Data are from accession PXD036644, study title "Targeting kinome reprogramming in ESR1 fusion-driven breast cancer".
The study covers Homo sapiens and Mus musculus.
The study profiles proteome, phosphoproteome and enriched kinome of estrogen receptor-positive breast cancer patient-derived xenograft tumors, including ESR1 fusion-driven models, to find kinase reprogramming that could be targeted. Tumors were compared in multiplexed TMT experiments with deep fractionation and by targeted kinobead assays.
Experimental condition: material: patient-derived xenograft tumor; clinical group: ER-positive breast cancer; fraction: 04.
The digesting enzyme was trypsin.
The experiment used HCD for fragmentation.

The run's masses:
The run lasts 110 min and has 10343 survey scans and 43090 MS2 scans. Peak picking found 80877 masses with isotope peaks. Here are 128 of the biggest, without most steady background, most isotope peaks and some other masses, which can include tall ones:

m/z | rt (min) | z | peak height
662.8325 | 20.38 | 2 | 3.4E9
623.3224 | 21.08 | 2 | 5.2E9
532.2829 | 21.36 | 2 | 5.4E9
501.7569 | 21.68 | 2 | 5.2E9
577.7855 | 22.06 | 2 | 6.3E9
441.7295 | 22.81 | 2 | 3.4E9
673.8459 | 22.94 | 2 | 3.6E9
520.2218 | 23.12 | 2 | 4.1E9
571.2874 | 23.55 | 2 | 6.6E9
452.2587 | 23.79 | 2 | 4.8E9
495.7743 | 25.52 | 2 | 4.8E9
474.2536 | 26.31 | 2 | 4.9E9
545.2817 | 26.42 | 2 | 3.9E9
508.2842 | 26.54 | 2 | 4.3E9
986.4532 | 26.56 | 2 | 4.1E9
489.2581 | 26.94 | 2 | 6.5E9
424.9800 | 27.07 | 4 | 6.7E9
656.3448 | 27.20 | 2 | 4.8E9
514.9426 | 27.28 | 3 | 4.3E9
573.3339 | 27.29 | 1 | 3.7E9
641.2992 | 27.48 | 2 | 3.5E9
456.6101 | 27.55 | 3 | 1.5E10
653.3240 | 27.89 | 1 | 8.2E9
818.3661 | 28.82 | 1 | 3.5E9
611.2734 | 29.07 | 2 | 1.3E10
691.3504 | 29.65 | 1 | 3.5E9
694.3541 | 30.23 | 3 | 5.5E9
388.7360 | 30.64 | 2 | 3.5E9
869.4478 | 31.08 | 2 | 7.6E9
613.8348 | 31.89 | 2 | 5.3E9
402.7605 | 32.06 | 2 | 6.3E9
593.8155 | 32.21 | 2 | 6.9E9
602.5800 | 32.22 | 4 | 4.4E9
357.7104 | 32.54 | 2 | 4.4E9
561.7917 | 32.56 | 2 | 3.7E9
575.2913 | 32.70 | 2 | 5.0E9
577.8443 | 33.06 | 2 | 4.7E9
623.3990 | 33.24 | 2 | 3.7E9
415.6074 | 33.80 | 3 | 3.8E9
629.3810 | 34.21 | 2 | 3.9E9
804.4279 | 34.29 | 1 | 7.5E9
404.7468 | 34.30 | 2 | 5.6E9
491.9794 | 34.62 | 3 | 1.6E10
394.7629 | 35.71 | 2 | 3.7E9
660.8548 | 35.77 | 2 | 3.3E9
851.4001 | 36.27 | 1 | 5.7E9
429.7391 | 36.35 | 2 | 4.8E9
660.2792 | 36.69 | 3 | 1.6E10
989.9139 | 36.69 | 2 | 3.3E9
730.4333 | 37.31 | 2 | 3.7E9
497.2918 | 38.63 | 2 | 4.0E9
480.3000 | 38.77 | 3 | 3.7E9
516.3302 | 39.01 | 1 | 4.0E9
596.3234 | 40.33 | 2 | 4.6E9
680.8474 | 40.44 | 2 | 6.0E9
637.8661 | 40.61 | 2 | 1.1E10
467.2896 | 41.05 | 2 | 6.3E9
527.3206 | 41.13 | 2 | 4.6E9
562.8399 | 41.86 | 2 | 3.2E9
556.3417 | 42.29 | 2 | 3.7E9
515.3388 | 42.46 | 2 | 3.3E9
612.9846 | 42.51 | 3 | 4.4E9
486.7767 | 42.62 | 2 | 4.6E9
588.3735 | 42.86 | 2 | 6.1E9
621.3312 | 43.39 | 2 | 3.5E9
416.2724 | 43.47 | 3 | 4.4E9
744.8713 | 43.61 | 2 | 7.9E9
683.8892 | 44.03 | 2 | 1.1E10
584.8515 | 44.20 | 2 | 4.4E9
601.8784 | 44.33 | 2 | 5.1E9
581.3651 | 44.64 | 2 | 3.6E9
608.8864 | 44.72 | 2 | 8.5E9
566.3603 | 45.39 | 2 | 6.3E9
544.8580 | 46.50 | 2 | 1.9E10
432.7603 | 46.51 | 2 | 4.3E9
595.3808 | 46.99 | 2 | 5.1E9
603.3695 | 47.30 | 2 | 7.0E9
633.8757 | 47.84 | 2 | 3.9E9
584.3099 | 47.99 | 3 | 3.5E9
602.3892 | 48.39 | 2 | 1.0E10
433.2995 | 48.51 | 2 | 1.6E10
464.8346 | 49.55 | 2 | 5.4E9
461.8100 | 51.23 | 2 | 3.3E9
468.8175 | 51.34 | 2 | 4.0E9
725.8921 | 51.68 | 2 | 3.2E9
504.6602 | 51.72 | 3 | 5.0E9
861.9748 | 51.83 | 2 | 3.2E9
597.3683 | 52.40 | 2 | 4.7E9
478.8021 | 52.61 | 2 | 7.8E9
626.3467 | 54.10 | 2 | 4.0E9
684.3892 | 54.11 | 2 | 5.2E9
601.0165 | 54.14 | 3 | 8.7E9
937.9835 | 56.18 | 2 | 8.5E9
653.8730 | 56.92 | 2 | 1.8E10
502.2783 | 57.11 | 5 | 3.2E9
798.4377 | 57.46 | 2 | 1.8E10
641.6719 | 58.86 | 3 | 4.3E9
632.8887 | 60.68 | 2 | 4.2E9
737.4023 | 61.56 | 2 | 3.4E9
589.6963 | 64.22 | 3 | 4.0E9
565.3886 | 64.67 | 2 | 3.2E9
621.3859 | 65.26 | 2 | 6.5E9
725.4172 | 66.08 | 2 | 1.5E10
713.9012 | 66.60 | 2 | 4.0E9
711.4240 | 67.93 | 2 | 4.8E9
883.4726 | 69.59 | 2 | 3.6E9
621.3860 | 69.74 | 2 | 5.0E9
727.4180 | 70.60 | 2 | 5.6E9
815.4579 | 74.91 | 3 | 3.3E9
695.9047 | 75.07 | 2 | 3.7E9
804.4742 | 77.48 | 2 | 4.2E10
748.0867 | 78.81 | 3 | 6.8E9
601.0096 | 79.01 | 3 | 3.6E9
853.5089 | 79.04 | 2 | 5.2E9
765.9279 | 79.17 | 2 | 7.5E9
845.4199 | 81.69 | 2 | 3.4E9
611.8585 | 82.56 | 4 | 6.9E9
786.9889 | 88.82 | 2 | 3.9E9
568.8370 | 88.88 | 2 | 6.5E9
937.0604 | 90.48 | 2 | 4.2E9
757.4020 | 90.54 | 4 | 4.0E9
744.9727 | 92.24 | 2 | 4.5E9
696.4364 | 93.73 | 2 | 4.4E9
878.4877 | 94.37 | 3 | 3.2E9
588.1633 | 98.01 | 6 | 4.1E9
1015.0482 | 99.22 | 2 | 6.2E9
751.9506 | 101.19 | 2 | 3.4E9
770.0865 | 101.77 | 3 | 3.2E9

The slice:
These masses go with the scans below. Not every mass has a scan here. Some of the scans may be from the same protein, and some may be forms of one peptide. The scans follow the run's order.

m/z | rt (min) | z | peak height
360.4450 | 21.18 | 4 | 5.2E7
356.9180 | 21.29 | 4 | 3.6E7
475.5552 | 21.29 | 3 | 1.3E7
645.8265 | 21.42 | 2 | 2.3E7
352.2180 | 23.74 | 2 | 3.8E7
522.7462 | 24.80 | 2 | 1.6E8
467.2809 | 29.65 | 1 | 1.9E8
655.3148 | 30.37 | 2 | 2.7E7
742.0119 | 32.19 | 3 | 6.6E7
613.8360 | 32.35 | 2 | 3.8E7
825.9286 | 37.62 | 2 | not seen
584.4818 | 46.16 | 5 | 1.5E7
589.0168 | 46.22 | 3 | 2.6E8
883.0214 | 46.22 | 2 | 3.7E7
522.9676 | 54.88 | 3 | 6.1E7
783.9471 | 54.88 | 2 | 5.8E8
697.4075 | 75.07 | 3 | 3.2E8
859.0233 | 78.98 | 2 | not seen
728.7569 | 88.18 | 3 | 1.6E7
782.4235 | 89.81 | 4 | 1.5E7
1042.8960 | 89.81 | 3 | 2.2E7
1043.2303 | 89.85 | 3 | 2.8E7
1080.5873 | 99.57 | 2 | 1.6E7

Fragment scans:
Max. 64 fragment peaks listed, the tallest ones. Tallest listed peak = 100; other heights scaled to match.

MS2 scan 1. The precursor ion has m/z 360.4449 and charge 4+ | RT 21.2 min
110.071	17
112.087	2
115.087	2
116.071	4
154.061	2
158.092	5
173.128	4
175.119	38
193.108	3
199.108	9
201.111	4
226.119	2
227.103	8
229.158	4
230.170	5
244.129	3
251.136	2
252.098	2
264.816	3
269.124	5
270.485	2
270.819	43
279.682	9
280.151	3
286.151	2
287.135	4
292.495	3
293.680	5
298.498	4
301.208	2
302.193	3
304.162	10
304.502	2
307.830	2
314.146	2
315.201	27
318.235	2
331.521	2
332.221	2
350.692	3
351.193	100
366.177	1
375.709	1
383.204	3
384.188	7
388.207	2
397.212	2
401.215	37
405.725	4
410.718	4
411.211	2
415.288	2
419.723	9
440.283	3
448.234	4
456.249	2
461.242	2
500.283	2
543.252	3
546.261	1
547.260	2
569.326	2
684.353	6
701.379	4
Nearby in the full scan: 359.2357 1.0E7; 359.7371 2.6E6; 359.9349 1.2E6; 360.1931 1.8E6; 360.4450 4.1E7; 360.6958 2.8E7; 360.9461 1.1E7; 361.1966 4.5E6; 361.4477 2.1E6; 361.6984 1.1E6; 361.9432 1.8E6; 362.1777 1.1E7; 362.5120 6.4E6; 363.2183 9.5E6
Ions assigned: 175.119 is y(1)+ +R, 304.162 is y(2)+ +E, 401.215 is y(3)+ +P, 201.111 is y(3)++, 500.283 is y(4)+ +V, 301.208 is b(1)+ +[TMT6plex]-A, 229.158 is b(2)++ +R, 293.680 is b(3)++ +E, 701.379 is b(4)+ +D, 351.193 is b(4)++, 419.723 is b(5)++ +H, 280.151 is b(5)+++, 158.092 is y(1)-NH3+, 286.151 is y(2)-H2O+, 287.135 is y(2)-NH3+, 383.204 is y(3)-H2O+, 384.188 is y(3)-NH3+, 440.283 is b(2)-NH3+, 569.326 is b(3)-NH3+, 684.353 is b(4)-NH3+, 410.718 is b(5)-H2O++, 411.211 is b(5)-NH3++, 461.242 is b(6)-H2O++, 199.108 is PE-CO internal, 227.103 is PE internal, 110.071 is imm. H, 112.087 is imm. R-NH3, 230.170 is cleaved tag
Leading candidate: [TMT6plex]-AREDHTVPER (0.99)

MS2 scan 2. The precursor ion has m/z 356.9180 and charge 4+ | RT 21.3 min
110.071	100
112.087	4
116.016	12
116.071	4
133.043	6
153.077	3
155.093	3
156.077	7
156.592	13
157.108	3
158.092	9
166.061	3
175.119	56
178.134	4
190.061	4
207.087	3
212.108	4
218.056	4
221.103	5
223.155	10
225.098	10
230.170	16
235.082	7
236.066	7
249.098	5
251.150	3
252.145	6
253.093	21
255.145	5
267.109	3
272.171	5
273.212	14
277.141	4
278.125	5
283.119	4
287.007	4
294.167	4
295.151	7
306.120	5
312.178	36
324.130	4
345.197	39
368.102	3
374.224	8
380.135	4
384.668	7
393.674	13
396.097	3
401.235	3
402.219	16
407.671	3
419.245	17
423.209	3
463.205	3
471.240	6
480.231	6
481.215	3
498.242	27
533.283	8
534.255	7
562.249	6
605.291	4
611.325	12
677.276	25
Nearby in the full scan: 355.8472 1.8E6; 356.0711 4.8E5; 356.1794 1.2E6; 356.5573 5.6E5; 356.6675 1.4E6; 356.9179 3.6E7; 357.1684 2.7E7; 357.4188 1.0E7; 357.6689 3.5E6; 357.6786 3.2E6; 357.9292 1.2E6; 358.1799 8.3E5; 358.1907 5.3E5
Ions assigned: 175.119 is y(1)+ +R, 312.178 is y(2)+ +H, 156.592 is y(2)++, 498.242 is y(4)+ +GE, 611.325 is y(5)+ +I, 345.197 is b(1)+ +[TMT6plex]-D, 402.219 is b(2)+ +G, 562.249 is b(3)+ +C[Carbamidomethyl], 677.276 is b(4)+ +D, 407.671 is b(5)++ +H, 157.108 is y(1)-H2O+, 158.092 is y(1)-NH3+, 294.167 is y(2)-H2O+, 295.151 is y(2)-NH3+, 423.209 is y(3)-H2O+, 212.108 is y(3)-H2O++, 480.231 is y(4)-H2O+, 481.215 is y(4)-NH3+, 374.224 is a(2)+, 534.255 is a(3)+, 223.155 is HI-CO internal, 225.098 is DH-CO internal, 249.098 is EH-H2O internal, 251.150 is HI internal, 253.093 is DH internal, 267.109 is EH internal, 306.120 is GEH-H2O internal, 324.130 is GEH internal, 110.071 is imm. H, 112.087 is imm. R-NH3, 133.043 is imm. C(cam), 230.170 is cleaved tag
Leading candidate: [TMT6plex]-DGC[Carbamidomethyl]DHIGEHR (0.99)

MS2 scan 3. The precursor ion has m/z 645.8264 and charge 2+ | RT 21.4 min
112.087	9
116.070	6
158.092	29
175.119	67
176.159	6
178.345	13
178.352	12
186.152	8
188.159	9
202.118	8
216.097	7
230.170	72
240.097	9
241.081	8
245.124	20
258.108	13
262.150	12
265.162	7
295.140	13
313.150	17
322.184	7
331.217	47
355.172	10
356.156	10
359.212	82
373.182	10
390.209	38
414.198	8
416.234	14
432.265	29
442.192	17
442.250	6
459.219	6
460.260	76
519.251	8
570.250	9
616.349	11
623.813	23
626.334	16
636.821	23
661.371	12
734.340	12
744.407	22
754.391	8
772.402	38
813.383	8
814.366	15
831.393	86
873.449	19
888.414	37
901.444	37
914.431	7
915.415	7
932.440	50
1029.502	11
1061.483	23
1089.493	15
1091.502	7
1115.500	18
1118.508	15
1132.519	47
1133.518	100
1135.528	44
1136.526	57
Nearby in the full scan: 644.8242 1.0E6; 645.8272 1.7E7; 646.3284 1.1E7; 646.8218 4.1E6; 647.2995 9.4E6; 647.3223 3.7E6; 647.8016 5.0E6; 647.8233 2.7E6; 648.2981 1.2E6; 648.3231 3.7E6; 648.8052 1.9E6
Ions assigned: 175.119 is y(1)+ +R, 262.150 is y(2)+ +S, 390.209 is y(3)+ +Q, 519.251 is y(4)+ +E, 734.340 is y(6)+ +SQ, 831.393 is y(7)+ +P, 932.440 is y(8)+ +T, 359.212 is b(1)+ +[TMT6plex]-E, 460.260 is b(2)+ +T, 772.402 is b(5)+ +PSQ, 901.444 is b(6)+ +E, 1029.502 is b(7)+ +Q, 158.092 is y(1)-NH3+, 245.124 is y(2)-NH3+, 373.182 is y(3)-NH3+, 813.383 is y(7)-H2O+, 814.366 is y(7)-NH3+, 914.431 is y(8)-H2O+, 915.415 is y(8)-NH3+, 442.250 is b(2)-H2O+, 626.334 is b(4)-H2O+, 754.391 is b(5)-H2O+, 331.217 is a(1)+, 432.265 is a(2)+, 744.407 is a(5)+, 873.449 is a(6)+, 636.821 is precursor-H2O++, 216.097 is SQ internal, 240.097 is QE-H2O internal, 258.108 is QE internal, 295.140 is PSQ-H2O internal, 313.150 is PSQ internal, 414.198 is TPSQ internal, 442.192 is PSQE internal, 570.250 is PSQEQ internal, 112.087 is imm. R-NH3, 230.170 is cleaved tag
Leading candidate: [TMT6plex]-ETPSQEQSR (0.99)

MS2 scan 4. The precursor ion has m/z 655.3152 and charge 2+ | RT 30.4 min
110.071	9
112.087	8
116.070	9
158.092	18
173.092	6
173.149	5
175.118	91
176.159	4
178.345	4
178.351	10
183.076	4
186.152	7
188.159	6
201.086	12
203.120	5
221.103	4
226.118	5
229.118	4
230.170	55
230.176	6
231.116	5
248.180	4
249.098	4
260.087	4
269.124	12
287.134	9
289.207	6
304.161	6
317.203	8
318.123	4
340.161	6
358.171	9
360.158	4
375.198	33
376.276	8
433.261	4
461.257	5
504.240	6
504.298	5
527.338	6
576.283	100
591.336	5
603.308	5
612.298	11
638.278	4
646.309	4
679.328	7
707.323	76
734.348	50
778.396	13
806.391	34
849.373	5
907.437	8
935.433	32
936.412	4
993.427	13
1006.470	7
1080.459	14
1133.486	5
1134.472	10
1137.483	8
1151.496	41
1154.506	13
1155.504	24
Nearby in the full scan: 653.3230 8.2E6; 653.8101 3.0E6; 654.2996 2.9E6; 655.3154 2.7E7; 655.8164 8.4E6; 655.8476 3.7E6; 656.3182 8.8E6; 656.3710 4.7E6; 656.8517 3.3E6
Ions assigned: 175.118 is y(1)+ +R, 304.161 is y(2)+ +E, 375.198 is y(3)+ +A, 504.240 is y(4)+ +E, 603.308 is y(5)+ +V, 734.348 is y(6)+ +M, 849.373 is y(7)+ +D, 936.412 is y(8)+ +S, 993.427 is y(9)+ +G, 317.203 is b(1)+ +[TMT6plex]-S, 461.257 is b(3)+ +GS, 576.283 is b(4)+ +D, 707.323 is b(5)+ +M, 806.391 is b(6)+ +V, 935.433 is b(7)+ +E, 1006.470 is b(8)+ +A, 158.092 is y(1)-NH3+, 287.134 is y(2)-NH3+, 358.171 is y(3)-NH3+, 289.207 is a(1)+, 433.261 is a(3)+, 679.328 is a(5)+, 778.396 is a(6)+, 907.437 is a(7)+, 646.309 is precursor-H2O++, 173.092 is EA-CO internal, 183.076 is EA-H2O internal, 201.086 is EA internal, 203.120 is MV-CO internal, 229.118 is VE internal, 231.116 is MV internal, 260.087 is GSD internal, 360.158 is MVE internal, 112.087 is imm. R-NH3, 230.170 is cleaved tag
Leading candidate: [TMT6plex]-SGSDMVEAER (0.99)

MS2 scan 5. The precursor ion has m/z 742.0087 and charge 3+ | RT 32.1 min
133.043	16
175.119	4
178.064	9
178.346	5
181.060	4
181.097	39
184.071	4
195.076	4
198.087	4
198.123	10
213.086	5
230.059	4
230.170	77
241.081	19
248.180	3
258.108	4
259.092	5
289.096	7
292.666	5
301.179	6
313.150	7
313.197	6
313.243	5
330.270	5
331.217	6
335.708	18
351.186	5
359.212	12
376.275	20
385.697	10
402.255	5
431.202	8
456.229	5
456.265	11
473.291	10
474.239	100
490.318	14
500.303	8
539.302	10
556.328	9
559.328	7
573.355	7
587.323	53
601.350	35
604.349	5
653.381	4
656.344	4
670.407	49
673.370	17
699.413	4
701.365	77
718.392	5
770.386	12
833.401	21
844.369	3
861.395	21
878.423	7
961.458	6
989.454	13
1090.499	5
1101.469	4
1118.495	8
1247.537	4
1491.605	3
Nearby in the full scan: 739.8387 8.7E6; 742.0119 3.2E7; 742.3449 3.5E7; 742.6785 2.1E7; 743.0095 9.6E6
Ions assigned: nothing assigned
Leading candidate: unidentified

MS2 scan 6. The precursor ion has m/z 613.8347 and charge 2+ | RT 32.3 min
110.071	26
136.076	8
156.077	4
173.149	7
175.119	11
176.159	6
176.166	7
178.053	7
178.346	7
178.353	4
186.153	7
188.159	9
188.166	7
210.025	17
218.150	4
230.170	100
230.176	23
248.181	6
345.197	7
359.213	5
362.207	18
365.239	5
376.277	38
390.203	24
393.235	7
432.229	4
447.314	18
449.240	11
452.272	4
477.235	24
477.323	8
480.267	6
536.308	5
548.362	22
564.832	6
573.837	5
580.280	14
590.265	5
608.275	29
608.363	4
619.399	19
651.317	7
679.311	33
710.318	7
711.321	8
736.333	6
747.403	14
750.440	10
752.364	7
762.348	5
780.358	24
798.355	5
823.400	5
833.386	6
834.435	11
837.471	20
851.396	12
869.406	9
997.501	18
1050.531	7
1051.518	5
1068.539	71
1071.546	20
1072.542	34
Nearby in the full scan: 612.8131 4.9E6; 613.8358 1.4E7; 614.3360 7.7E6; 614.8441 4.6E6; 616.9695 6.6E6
Ions assigned: 376.277 is y(1)+ +K[TMT6plex], 447.314 is y(2)+ +A, 548.362 is y(3)+ +T, 619.399 is y(4)+ +A, 750.440 is y(5)+ +M, 837.471 is y(6)+ +S, 390.203 is b(1)+ +[TMT6plex]-C[Carbamidomethyl], 477.235 is b(2)+ +S, 608.275 is b(3)+ +M, 679.311 is b(4)+ +A, 780.358 is b(5)+ +T, 851.396 is b(6)+ +A, 590.265 is b(3)-H2O+, 762.348 is b(5)-H2O+, 833.386 is b(6)-H2O+, 362.207 is a(1)+, 449.240 is a(2)+, 580.280 is a(3)+, 651.317 is a(4)+, 752.364 is a(5)+, 823.400 is a(6)+, 230.170 is cleaved tag
Leading candidate: [TMT6plex]-C[Carbamidomethyl]SMATAK[TMT6plex] (0.99)

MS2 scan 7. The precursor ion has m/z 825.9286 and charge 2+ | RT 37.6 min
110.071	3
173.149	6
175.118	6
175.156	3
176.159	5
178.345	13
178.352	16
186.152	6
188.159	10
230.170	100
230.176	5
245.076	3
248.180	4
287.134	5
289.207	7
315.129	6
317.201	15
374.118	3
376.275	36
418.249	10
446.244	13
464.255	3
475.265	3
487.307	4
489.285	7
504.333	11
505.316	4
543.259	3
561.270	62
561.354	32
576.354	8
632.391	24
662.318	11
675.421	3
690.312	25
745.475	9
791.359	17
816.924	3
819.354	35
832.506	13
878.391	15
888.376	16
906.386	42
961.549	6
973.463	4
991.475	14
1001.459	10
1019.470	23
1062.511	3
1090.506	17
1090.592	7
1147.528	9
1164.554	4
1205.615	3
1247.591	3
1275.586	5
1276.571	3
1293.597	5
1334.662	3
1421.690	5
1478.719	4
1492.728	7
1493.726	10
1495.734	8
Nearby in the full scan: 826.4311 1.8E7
Ions assigned: 376.275 is y(1)+ +K[TMT6plex], 504.333 is y(2)+ +Q, 561.354 is y(3)+ +G, 632.391 is y(4)+ +A, 745.475 is y(5)+ +L, 832.506 is y(6)+ +S, 961.549 is y(7)+ +E, 1090.592 is y(8)+ +E, 1205.615 is y(9)+ +D, 1334.662 is y(10)+ +E, 317.201 is b(1)+ +[TMT6plex]-S, 446.244 is b(2)+ +E, 561.270 is b(3)+ +D, 690.312 is b(4)+ +E, 819.354 is b(5)+ +E, 906.386 is b(6)+ +S, 1019.470 is b(7)+ +L, 1090.506 is b(8)+ +A, 1147.528 is b(9)+ +G, 1275.586 is b(10)+ +Q, 487.307 is y(2)-NH3+, 543.259 is b(3)-H2O+, 888.376 is b(6)-H2O+, 1001.459 is b(7)-H2O+, 289.207 is a(1)+, 418.249 is a(2)+, 662.318 is a(4)+, 791.359 is a(5)+, 878.391 is a(6)+, 991.475 is a(7)+, 1062.511 is a(8)+, 1247.591 is a(10)+, 816.924 is precursor-H2O++, 245.076 is ED internal, 374.118 is EDE internal, 230.170 is cleaved tag
Leading candidate: [TMT6plex]-SEDEESLAGQK[TMT6plex] (0.99)

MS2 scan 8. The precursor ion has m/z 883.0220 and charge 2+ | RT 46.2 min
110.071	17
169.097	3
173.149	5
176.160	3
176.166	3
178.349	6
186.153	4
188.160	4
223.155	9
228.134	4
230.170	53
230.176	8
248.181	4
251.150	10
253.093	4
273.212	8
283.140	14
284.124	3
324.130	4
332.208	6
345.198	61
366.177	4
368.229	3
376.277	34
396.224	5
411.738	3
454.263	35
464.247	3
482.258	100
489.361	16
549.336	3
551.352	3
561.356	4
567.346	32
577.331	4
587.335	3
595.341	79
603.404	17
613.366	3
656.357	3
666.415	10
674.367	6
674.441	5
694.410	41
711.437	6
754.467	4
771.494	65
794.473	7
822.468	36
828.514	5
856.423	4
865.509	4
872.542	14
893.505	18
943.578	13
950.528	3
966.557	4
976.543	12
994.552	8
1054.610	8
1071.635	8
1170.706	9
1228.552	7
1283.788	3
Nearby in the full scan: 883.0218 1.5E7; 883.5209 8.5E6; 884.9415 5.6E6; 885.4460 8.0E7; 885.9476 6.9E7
Ions assigned: 376.277 is y(1)+ +K[TMT6plex], 489.361 is y(2)+ +L, 603.404 is y(3)+ +N, 674.441 is y(4)+ +A, 771.494 is y(5)+ +P, 872.542 is y(6)+ +T, 943.578 is y(7)+ +A, 1071.635 is y(8)+ +Q, 1170.706 is y(9)+ +V, 1283.788 is y(10)+ +L, 345.198 is b(1)+ +[TMT6plex]-D, 482.258 is b(2)+ +H, 595.341 is b(3)+ +L, 694.410 is b(4)+ +V, 822.468 is b(5)+ +Q, 893.505 is b(6)+ +A, 994.552 is b(7)+ +T, 754.467 is y(5)-NH3+, 1054.610 is y(8)-NH3+, 464.247 is b(2)-H2O+, 577.331 is b(3)-H2O+, 976.543 is b(7)-H2O+, 454.263 is a(2)+, 567.346 is a(3)+, 666.415 is a(4)+, 794.473 is a(5)+, 865.509 is a(6)+, 966.557 is a(7)+, 169.097 is PA internal, 223.155 is HL-CO internal, 228.134 is VQ internal, 251.150 is HL internal, 283.140 is PAN internal, 396.224 is PANL internal, 110.071 is imm. H, 230.170 is cleaved tag
Leading candidate: [TMT6plex]-DHLVQATPANLK[TMT6plex] (0.99)

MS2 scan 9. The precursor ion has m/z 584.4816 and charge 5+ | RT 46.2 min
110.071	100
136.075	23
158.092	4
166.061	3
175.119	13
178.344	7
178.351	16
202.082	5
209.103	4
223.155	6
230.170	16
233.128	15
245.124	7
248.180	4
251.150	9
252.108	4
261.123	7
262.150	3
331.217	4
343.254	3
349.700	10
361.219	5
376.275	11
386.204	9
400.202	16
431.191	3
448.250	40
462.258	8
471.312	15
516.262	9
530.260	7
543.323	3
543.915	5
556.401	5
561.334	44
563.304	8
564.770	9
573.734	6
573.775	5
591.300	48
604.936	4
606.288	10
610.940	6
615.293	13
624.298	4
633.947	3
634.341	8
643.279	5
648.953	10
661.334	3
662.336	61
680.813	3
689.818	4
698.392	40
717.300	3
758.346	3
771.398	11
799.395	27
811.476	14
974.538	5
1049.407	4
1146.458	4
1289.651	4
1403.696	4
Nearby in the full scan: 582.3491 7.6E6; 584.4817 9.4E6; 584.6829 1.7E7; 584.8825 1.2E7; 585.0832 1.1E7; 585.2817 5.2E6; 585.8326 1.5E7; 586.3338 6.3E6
Ions assigned: 175.119 is y(1)+ +R, 262.150 is y(2)+ +S, 361.219 is y(3)+ +V, 448.250 is y(4)+ +S, 561.334 is y(5)+ +L, 698.392 is y(6)+ +H, 349.700 is y(6)++, 811.476 is y(7)+ +L, 974.538 is y(8)+ +Y, 1289.651 is y(11)+ +SNN, 1403.696 is y(12)+ +N, 331.217 is b(1)+ +[TMT6plex]-T, 462.258 is b(2)+ +M, 591.300 is b(3)+ +E, 662.336 is b(4)+ +A, 799.395 is b(5)+ +H, 400.202 is b(5)++, 530.260 is b(7)++ +PY, 573.775 is b(8)++ +S, 624.298 is b(9)++ +T, 689.818 is b(10)++ +M, 758.346 is b(11)++ +H, 543.915 is b(12)+++ +N, 610.940 is b(14)+++ +SN, 648.953 is b(15)+++ +N, 158.092 is y(1)-NH3+, 245.124 is y(2)-NH3+, 543.323 is y(5)-H2O+, 564.770 is b(8)-H2O++, 615.293 is b(9)-H2O++, 680.813 is b(10)-H2O++, 563.304 is a(3)+, 634.341 is a(4)+, 771.398 is a(5)+, 202.082 is NS internal, 209.103 is AH internal, 223.155 is LH-CO internal, 233.128 is PY-CO internal, 251.150 is LH internal, 252.108 is HN internal, 261.123 is PY internal, 717.300 is PYSTMH internal, 110.071 is imm. H, 136.075 is imm. Y, 230.170 is cleaved tag
Leading candidate: [TMT6plex]-TMEAHPYSTMHNSNNYLHLSVSR (0.99)

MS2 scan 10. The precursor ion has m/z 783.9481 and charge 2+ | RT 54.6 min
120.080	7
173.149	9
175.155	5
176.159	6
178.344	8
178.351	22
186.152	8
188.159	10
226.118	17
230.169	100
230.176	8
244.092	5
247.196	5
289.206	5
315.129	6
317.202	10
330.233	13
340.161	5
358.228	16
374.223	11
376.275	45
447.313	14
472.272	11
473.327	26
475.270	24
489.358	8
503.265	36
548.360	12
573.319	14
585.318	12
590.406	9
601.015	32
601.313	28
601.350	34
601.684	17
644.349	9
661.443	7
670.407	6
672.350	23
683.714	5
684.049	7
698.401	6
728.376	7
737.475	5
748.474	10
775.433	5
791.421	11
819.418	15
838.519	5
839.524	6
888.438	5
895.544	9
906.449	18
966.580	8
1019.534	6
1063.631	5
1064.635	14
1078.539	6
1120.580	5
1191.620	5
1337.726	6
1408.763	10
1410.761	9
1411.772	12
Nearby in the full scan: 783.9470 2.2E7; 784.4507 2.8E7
Ions assigned: 376.275 is y(1)+ +K[TMT6plex], 447.313 is y(2)+ +A, 548.360 is y(3)+ +T, 661.443 is y(4)+ +L, 748.474 is y(5)+ +S, 895.544 is y(6)+ +F, 966.580 is y(7)+ +A, 358.228 is b(1)+ +[TMT6plex]-Q, 472.272 is b(2)+ +N, 601.313 is b(3)+ +E, 672.350 is b(4)+ +A, 819.418 is b(5)+ +F, 906.449 is b(6)+ +S, 1019.534 is b(7)+ +L, 1120.580 is b(8)+ +T, 1191.620 is b(9)+ +A, 888.438 is b(6)-H2O+, 330.233 is a(1)+, 573.319 is a(3)+, 791.421 is a(5)+, 775.433 is precursor-NH3++, 315.129 is NEA internal, 120.080 is imm. F, 230.169 is cleaved tag
Leading candidate: [TMT6plex]-QNEAFSLTAK[TMT6plex] (0.99)
Another precursor seems to contribute: [TMT6plex]-SGEPQTFTLK[TMT6plex], 2+, precursor 783.45. Ions: 374.223 is b(2)+, 489.358 is y(2)+, 503.265 is b(3)+, 590.406 is y(3)+, 728.376 is b(5)+, 737.475 is y(4)+, 838.519 is y(5)+, 1063.631 is y(7)+

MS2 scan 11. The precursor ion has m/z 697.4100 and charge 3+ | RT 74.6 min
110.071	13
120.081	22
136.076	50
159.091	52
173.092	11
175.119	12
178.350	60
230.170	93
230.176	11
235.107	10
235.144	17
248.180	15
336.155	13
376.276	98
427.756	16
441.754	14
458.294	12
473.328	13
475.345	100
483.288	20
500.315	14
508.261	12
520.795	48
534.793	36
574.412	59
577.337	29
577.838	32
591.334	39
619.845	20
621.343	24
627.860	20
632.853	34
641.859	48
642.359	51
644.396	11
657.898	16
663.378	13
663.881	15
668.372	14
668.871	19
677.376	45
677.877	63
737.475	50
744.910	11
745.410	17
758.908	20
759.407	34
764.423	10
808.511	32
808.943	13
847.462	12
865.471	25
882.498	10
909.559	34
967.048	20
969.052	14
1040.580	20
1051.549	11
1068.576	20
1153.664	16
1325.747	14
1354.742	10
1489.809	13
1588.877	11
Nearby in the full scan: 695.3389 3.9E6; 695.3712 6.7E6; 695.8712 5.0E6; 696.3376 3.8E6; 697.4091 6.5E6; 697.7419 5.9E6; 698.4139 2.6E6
Ions assigned: 376.276 is y(1)+ +K[TMT6plex], 475.345 is y(2)+ +V, 574.412 is y(3)+ +V, 737.475 is y(4)+ +Y, 808.511 is y(5)+ +A, 909.559 is y(6)+ +T, 500.315 is b(2)+ +[TMT6plex]-NR, 882.498 is b(6)+, 441.754 is b(6)++, 1068.576 is b(7)+ +W, 534.793 is b(7)++, 591.334 is b(8)++ +L, 641.859 is b(9)++ +T, 677.376 is b(10)++ +A, 758.908 is b(11)++ +Y, 483.288 is b(2)-NH3+, 764.423 is b(5)-NH3+, 865.471 is b(6)-NH3+, 1051.549 is b(7)-NH3+, 632.853 is b(9)-H2O++, 668.372 is b(10)-H2O++, 1040.580 is a(7)+, 173.092 is TA internal, 235.107 is AY internal, 336.155 is TAY internal, 136.076 is imm. Y, 159.091 is imm. W, 230.170 is cleaved tag, 642.359 is b(9)++ 13C, 668.871 is b(10)-H2O++ 13C, 677.877 is b(10)++ 13C, 759.407 is b(11)++ 13C
Leading candidate: [TMT6plex]-NRPPSTWLTAYVVK[TMT6plex] (0.99)

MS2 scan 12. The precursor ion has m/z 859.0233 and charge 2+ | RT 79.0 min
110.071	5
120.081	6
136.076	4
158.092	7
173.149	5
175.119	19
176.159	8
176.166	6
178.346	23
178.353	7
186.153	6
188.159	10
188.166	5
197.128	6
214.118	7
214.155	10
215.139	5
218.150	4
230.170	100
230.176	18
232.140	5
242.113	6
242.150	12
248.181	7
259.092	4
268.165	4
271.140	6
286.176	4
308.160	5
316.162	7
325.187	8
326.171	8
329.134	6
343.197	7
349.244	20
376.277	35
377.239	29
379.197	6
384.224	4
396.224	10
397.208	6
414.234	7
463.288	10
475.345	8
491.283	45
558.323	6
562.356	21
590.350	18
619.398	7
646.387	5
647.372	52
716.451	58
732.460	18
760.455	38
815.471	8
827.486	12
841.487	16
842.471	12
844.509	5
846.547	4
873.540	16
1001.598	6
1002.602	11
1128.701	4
Ions assigned: 376.277 is y(1)+ +K[TMT6plex], 475.345 is y(2)+ +V, 619.398 is y(4)+ +GS, 716.451 is y(5)+ +P, 844.509 is y(6)+ +Q, 377.239 is b(1)+ +[TMT6plex]-F, 491.283 is b(2)+ +N, 590.350 is b(3)+ +V, 647.372 is b(4)+ +G, 760.455 is b(5)+ +L, 873.540 is b(6)+ +I, 1001.598 is b(7)+ +Q, 827.486 is y(6)-NH3+, 349.244 is a(1)+, 463.288 is a(2)+, 562.356 is a(3)+, 732.460 is a(5)+, 214.118 is NV internal, 214.155 is IQ-CO internal, 242.113 is PGS internal, 242.150 is IQ internal, 271.140 is NVG internal, 384.224 is NVGL internal, 396.224 is IQPG internal, 120.081 is imm. F, 230.170 is cleaved tag
Leading candidate: [TMT6plex]-FNVGLIQPGSVK[TMT6plex] (0.99)

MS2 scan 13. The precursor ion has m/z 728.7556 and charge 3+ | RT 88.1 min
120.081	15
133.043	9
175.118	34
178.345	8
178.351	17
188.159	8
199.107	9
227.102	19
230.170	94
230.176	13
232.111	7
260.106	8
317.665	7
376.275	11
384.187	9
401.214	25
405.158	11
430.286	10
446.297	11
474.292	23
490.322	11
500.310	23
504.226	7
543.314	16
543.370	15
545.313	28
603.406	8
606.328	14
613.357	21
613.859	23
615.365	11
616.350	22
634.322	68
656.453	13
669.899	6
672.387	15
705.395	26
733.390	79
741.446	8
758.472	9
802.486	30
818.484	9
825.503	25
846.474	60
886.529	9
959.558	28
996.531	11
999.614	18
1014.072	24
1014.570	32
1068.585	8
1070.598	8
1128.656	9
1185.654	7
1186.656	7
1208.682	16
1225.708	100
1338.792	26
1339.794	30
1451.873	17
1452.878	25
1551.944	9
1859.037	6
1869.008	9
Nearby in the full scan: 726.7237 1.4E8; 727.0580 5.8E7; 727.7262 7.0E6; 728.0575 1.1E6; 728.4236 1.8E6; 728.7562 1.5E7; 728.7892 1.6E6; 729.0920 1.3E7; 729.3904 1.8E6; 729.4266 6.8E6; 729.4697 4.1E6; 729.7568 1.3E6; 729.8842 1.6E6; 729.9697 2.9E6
Ions assigned: 175.118 is y(1)+ +R, 401.214 is y(3)+ +PE, 758.472 is y(4)+ +K[TMT6plex], 886.529 is y(5)+ +Q, 999.614 is y(6)+ +I, 500.310 is y(6)++, 1128.656 is y(7)+ +E, 1225.708 is y(8)+ +P, 613.357 is y(8)++, 1338.792 is y(9)+ +L, 669.899 is y(9)++, 1451.873 is y(10)+ +I, 474.292 is b(2)+ +[TMT6plex]-PF, 634.322 is b(3)+ +C[Carbamidomethyl], 733.390 is b(4)+ +V, 846.474 is b(5)+ +I, 959.558 is b(6)+ +L, 1185.654 is b(8)+ +PE, 384.187 is y(3)-NH3+, 741.446 is y(4)-NH3+, 1208.682 is y(8)-NH3+, 446.297 is a(2)+, 606.328 is a(3)+, 705.395 is a(4)+, 818.484 is a(5)+, 199.107 is PE-CO internal, 227.102 is PE internal, 232.111 is C[Carbamidomethyl]V-CO internal, 260.106 is C[Carbamidomethyl]V internal, 825.503 is PEIQK[TMT6plex] internal, 120.081 is imm. F, 133.043 is imm. C(cam), 230.170 is cleaved tag, 613.859 is y(8)++ 13C, 1186.656 is b(8)+ 13C, 1339.794 is y(9)+ 13C, 1452.878 is y(10)+ 13C
Leading candidate: [TMT6plex]-PFC[Carbamidomethyl]VILPEIQK[TMT6plex]PER (0.99)

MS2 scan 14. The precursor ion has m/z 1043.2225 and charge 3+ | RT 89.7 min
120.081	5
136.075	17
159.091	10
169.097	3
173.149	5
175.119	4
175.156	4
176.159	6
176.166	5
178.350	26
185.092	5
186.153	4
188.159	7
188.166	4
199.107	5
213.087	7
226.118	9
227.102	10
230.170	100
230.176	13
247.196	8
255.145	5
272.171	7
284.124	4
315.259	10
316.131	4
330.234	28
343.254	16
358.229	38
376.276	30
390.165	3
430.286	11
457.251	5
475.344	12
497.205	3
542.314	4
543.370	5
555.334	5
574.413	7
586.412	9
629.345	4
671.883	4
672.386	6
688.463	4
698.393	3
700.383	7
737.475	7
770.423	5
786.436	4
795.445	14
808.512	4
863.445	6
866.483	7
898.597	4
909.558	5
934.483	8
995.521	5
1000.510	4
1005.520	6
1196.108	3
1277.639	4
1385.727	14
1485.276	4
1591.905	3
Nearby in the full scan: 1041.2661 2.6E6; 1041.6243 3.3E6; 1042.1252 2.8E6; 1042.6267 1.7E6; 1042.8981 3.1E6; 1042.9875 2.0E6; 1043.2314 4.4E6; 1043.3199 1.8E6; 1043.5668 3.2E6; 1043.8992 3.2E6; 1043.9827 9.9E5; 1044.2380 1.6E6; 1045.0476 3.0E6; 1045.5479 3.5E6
Ions assigned: 376.276 is y(1)+ +K[TMT6plex], 475.344 is y(2)+ +V, 574.413 is y(3)+ +V, 737.475 is y(4)+ +Y, 808.512 is y(5)+ +A, 909.558 is y(6)+ +T, 1385.727 is y(23)++, 358.229 is b(1)+ +[TMT6plex]-Q, 542.314 is b(3)+ +PS, 629.345 is b(4)+ +S, 700.383 is b(5)+ +A, 863.445 is b(6)+ +Y, 934.483 is b(7)+ +A, 1005.520 is b(8)+ +A, 1196.108 is b(20)++, 1277.639 is b(21)++ +Y, 330.234 is a(1)+, 672.386 is a(5)+, 120.081 is imm. F, 136.075 is imm. Y, 159.091 is imm. W, 230.170 is cleaved tag
Leading candidate: [TMT6plex]-QPSSAYAAFNN[Deamidated]RPPSTWLTAYVVK[TMT6plex] (0.50); [TMT6plex]-QPSSAYAAFN[Deamidated]NRPPSTWLTAYVVK[TMT6plex] (0.40)
Localization is not certain.

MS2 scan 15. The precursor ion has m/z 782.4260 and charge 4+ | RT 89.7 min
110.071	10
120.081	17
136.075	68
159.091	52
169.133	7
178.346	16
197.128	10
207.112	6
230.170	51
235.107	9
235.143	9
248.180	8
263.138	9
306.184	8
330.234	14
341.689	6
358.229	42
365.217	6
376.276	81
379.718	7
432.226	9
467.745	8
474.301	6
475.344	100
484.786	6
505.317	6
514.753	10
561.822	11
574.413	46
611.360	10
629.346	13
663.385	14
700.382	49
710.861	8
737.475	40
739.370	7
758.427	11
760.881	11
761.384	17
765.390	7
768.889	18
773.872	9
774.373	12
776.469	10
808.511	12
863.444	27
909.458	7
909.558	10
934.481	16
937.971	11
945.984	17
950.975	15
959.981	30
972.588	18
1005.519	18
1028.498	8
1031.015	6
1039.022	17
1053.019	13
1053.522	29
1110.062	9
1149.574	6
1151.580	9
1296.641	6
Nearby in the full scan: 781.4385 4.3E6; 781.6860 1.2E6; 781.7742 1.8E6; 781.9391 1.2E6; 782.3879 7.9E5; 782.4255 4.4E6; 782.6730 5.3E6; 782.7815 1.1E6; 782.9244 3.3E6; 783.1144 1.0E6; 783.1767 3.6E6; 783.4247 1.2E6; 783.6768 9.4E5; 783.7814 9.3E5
Relative to scan 11, this peptide measures about 1036.47 Da heavier. Shared peaks include that scan's y(1)+, y(2)+, y(3)+, y(4)+, y(5)+ and y(6)+. Shifted by that mass, divided by the ion's charge: scan 11's b(6)++ to 959.981 (b(16)++ here), b(7)++ to 1053.019 (b(17)++ here).
Ions assigned: 376.276 is y(1)+ +K[TMT6plex], 475.344 is y(2)+ +V, 574.413 is y(3)+ +V, 737.475 is y(4)+ +Y, 808.511 is y(5)+ +A, 909.558 is y(6)+ +T, 358.229 is b(1)+ +[TMT6plex]-Q, 629.346 is b(4)+ +PSS, 700.382 is b(5)+ +A, 863.444 is b(6)+ +Y, 934.481 is b(7)+ +A, 1005.519 is b(8)+ +A, 768.889 is b(12)++, 909.458 is b(15)++ +PPS, 959.981 is b(16)++ +T, 1053.019 is b(17)++ +W, 950.975 is b(16)-H2O++, 1151.580 is b(19)-NH3++, 330.234 is a(1)+, 207.112 is AY-CO internal, 235.107 is AY internal, 235.143 is YV-CO internal, 263.138 is YV internal, 120.081 is imm. F, 136.075 is imm. Y, 159.091 is imm. W, 230.170 is cleaved tag, 1053.522 is b(17)++ 13C
Leading candidate: [TMT6plex]-QPSSAYAAFNNRPPSTWLTAYVVK[TMT6plex] (0.99)

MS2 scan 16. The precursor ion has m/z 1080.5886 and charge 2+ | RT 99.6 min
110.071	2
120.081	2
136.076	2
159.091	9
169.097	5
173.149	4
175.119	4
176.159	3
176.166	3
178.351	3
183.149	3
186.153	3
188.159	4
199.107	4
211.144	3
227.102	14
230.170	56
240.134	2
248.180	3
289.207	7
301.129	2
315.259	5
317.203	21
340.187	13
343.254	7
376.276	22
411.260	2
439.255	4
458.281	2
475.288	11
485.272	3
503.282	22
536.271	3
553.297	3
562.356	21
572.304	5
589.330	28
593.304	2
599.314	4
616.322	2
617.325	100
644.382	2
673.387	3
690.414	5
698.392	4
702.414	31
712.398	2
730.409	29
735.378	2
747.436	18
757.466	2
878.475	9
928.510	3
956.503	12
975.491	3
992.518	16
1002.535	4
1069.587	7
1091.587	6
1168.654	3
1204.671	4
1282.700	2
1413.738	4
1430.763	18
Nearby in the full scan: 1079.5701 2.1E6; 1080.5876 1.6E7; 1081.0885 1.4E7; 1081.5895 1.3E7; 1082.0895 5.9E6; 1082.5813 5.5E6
Ions assigned: 376.276 is y(1)+ +K[TMT6plex], 562.356 is y(2)+ +W, 690.414 is y(3)+ +Q, 747.436 is y(4)+ +G, 878.475 is y(5)+ +M, 992.518 is y(6)+ +N, 1091.587 is y(7)+ +V, 1204.671 is y(8)+ +L, 1430.763 is y(10)+ +PE, 317.203 is b(1)+ +[TMT6plex]-S, 503.282 is b(2)+ +W, 617.325 is b(3)+ +N, 730.409 is b(4)+ +I, 956.503 is b(6)+ +PE, 1069.587 is b(7)+ +L, 1168.654 is b(8)+ +V, 1282.700 is b(9)+ +N, 1413.738 is b(10)+ +M, 673.387 is y(3)-NH3+, 975.491 is y(6)-NH3+, 485.272 is b(2)-H2O+, 599.314 is b(3)-H2O+, 712.398 is b(4)-H2O+, 289.207 is a(1)+, 475.288 is a(2)+, 589.330 is a(3)+, 702.414 is a(4)+, 928.510 is a(6)+, 183.149 is IP-CO internal, 199.107 is PE-CO internal, 211.144 is IP internal, 227.102 is PE internal, 301.129 is WN internal, 340.187 is IPE internal, 439.255 is PELV internal, 553.297 is PELVN internal, 159.091 is imm. W, 230.170 is cleaved tag
Leading candidate: [TMT6plex]-SWNIPELVNMGQWK[TMT6plex] (0.99)

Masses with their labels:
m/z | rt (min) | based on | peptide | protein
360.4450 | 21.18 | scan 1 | [TMT6plex]-AREDHTVPER | Itih3
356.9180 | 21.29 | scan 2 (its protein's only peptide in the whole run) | [TMT6plex]-DGC[Carbamidomethyl]DHIGEHR | ALKBH2 (rests on one peptide)
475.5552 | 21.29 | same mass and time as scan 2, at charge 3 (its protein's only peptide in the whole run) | [TMT6plex]-DGC[Carbamidomethyl]DHIGEHR | ALKBH2 (rests on one peptide)
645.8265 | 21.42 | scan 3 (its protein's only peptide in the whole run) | [TMT6plex]-ETPSQEQSR | FAM110C (rests on one peptide)
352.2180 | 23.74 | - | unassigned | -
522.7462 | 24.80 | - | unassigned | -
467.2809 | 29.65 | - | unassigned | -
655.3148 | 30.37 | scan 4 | [TMT6plex]-SGSDMVEAER | C3
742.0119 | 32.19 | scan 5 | unassigned | -
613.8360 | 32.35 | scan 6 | [TMT6plex]-C[Carbamidomethyl]SMATAK[TMT6plex] | C3
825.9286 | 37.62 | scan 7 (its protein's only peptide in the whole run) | [TMT6plex]-SEDEESLAGQK[TMT6plex] | MCRS1 (rests on one peptide)
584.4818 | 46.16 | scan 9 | [TMT6plex]-TMEAHPYSTMHNSNNYLHLSVSR | C3
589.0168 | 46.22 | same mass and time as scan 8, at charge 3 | [TMT6plex]-DHLVQATPANLK[TMT6plex] | Itih3
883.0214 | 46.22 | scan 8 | [TMT6plex]-DHLVQATPANLK[TMT6plex] | Itih3
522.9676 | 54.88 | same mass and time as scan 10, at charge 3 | [TMT6plex]-QNEAFSLTAK[TMT6plex] | C3
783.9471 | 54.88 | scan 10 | [TMT6plex]-QNEAFSLTAK[TMT6plex] | C3
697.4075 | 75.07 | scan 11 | [TMT6plex]-NRPPSTWLTAYVVK[TMT6plex] | C3
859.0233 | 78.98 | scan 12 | [TMT6plex]-FNVGLIQPGSVK[TMT6plex] | C3
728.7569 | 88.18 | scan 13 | [TMT6plex]-PFC[Carbamidomethyl]VILPEIQK[TMT6plex]PER | SEC61A1
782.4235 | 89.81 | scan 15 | [TMT6plex]-QPSSAYAAFNNRPPSTWLTAYVVK[TMT6plex] | C3
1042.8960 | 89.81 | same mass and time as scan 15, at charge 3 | [TMT6plex]-QPSSAYAAFNNRPPSTWLTAYVVK[TMT6plex] | C3
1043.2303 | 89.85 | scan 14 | [TMT6plex]-QPSSAYAAFNN[Deamidated]RPPSTWLTAYVVK[TMT6plex] (site uncertain) | C3
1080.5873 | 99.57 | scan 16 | [TMT6plex]-SWNIPELVNMGQWK[TMT6plex] | C3

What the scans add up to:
- Scans 1 and 8: 2 peptides of Inter-alpha-trypsin inhibitor heavy chain H3 (Itih3, Q61704, Mus musculus). These scans cover residues 334-345 and 376-385 of its 889 residues.
- Scans 4, 6, 9, 10, 11, 12, 14, 15 and 16: 8 peptides of Complement C3 (C3, P01027, Mus musculus). These scans cover residues 193-206, 335-344, 440-462, 873-879, 1061-1084, 1326-1335 and 1467-1478 of its 1663 residues.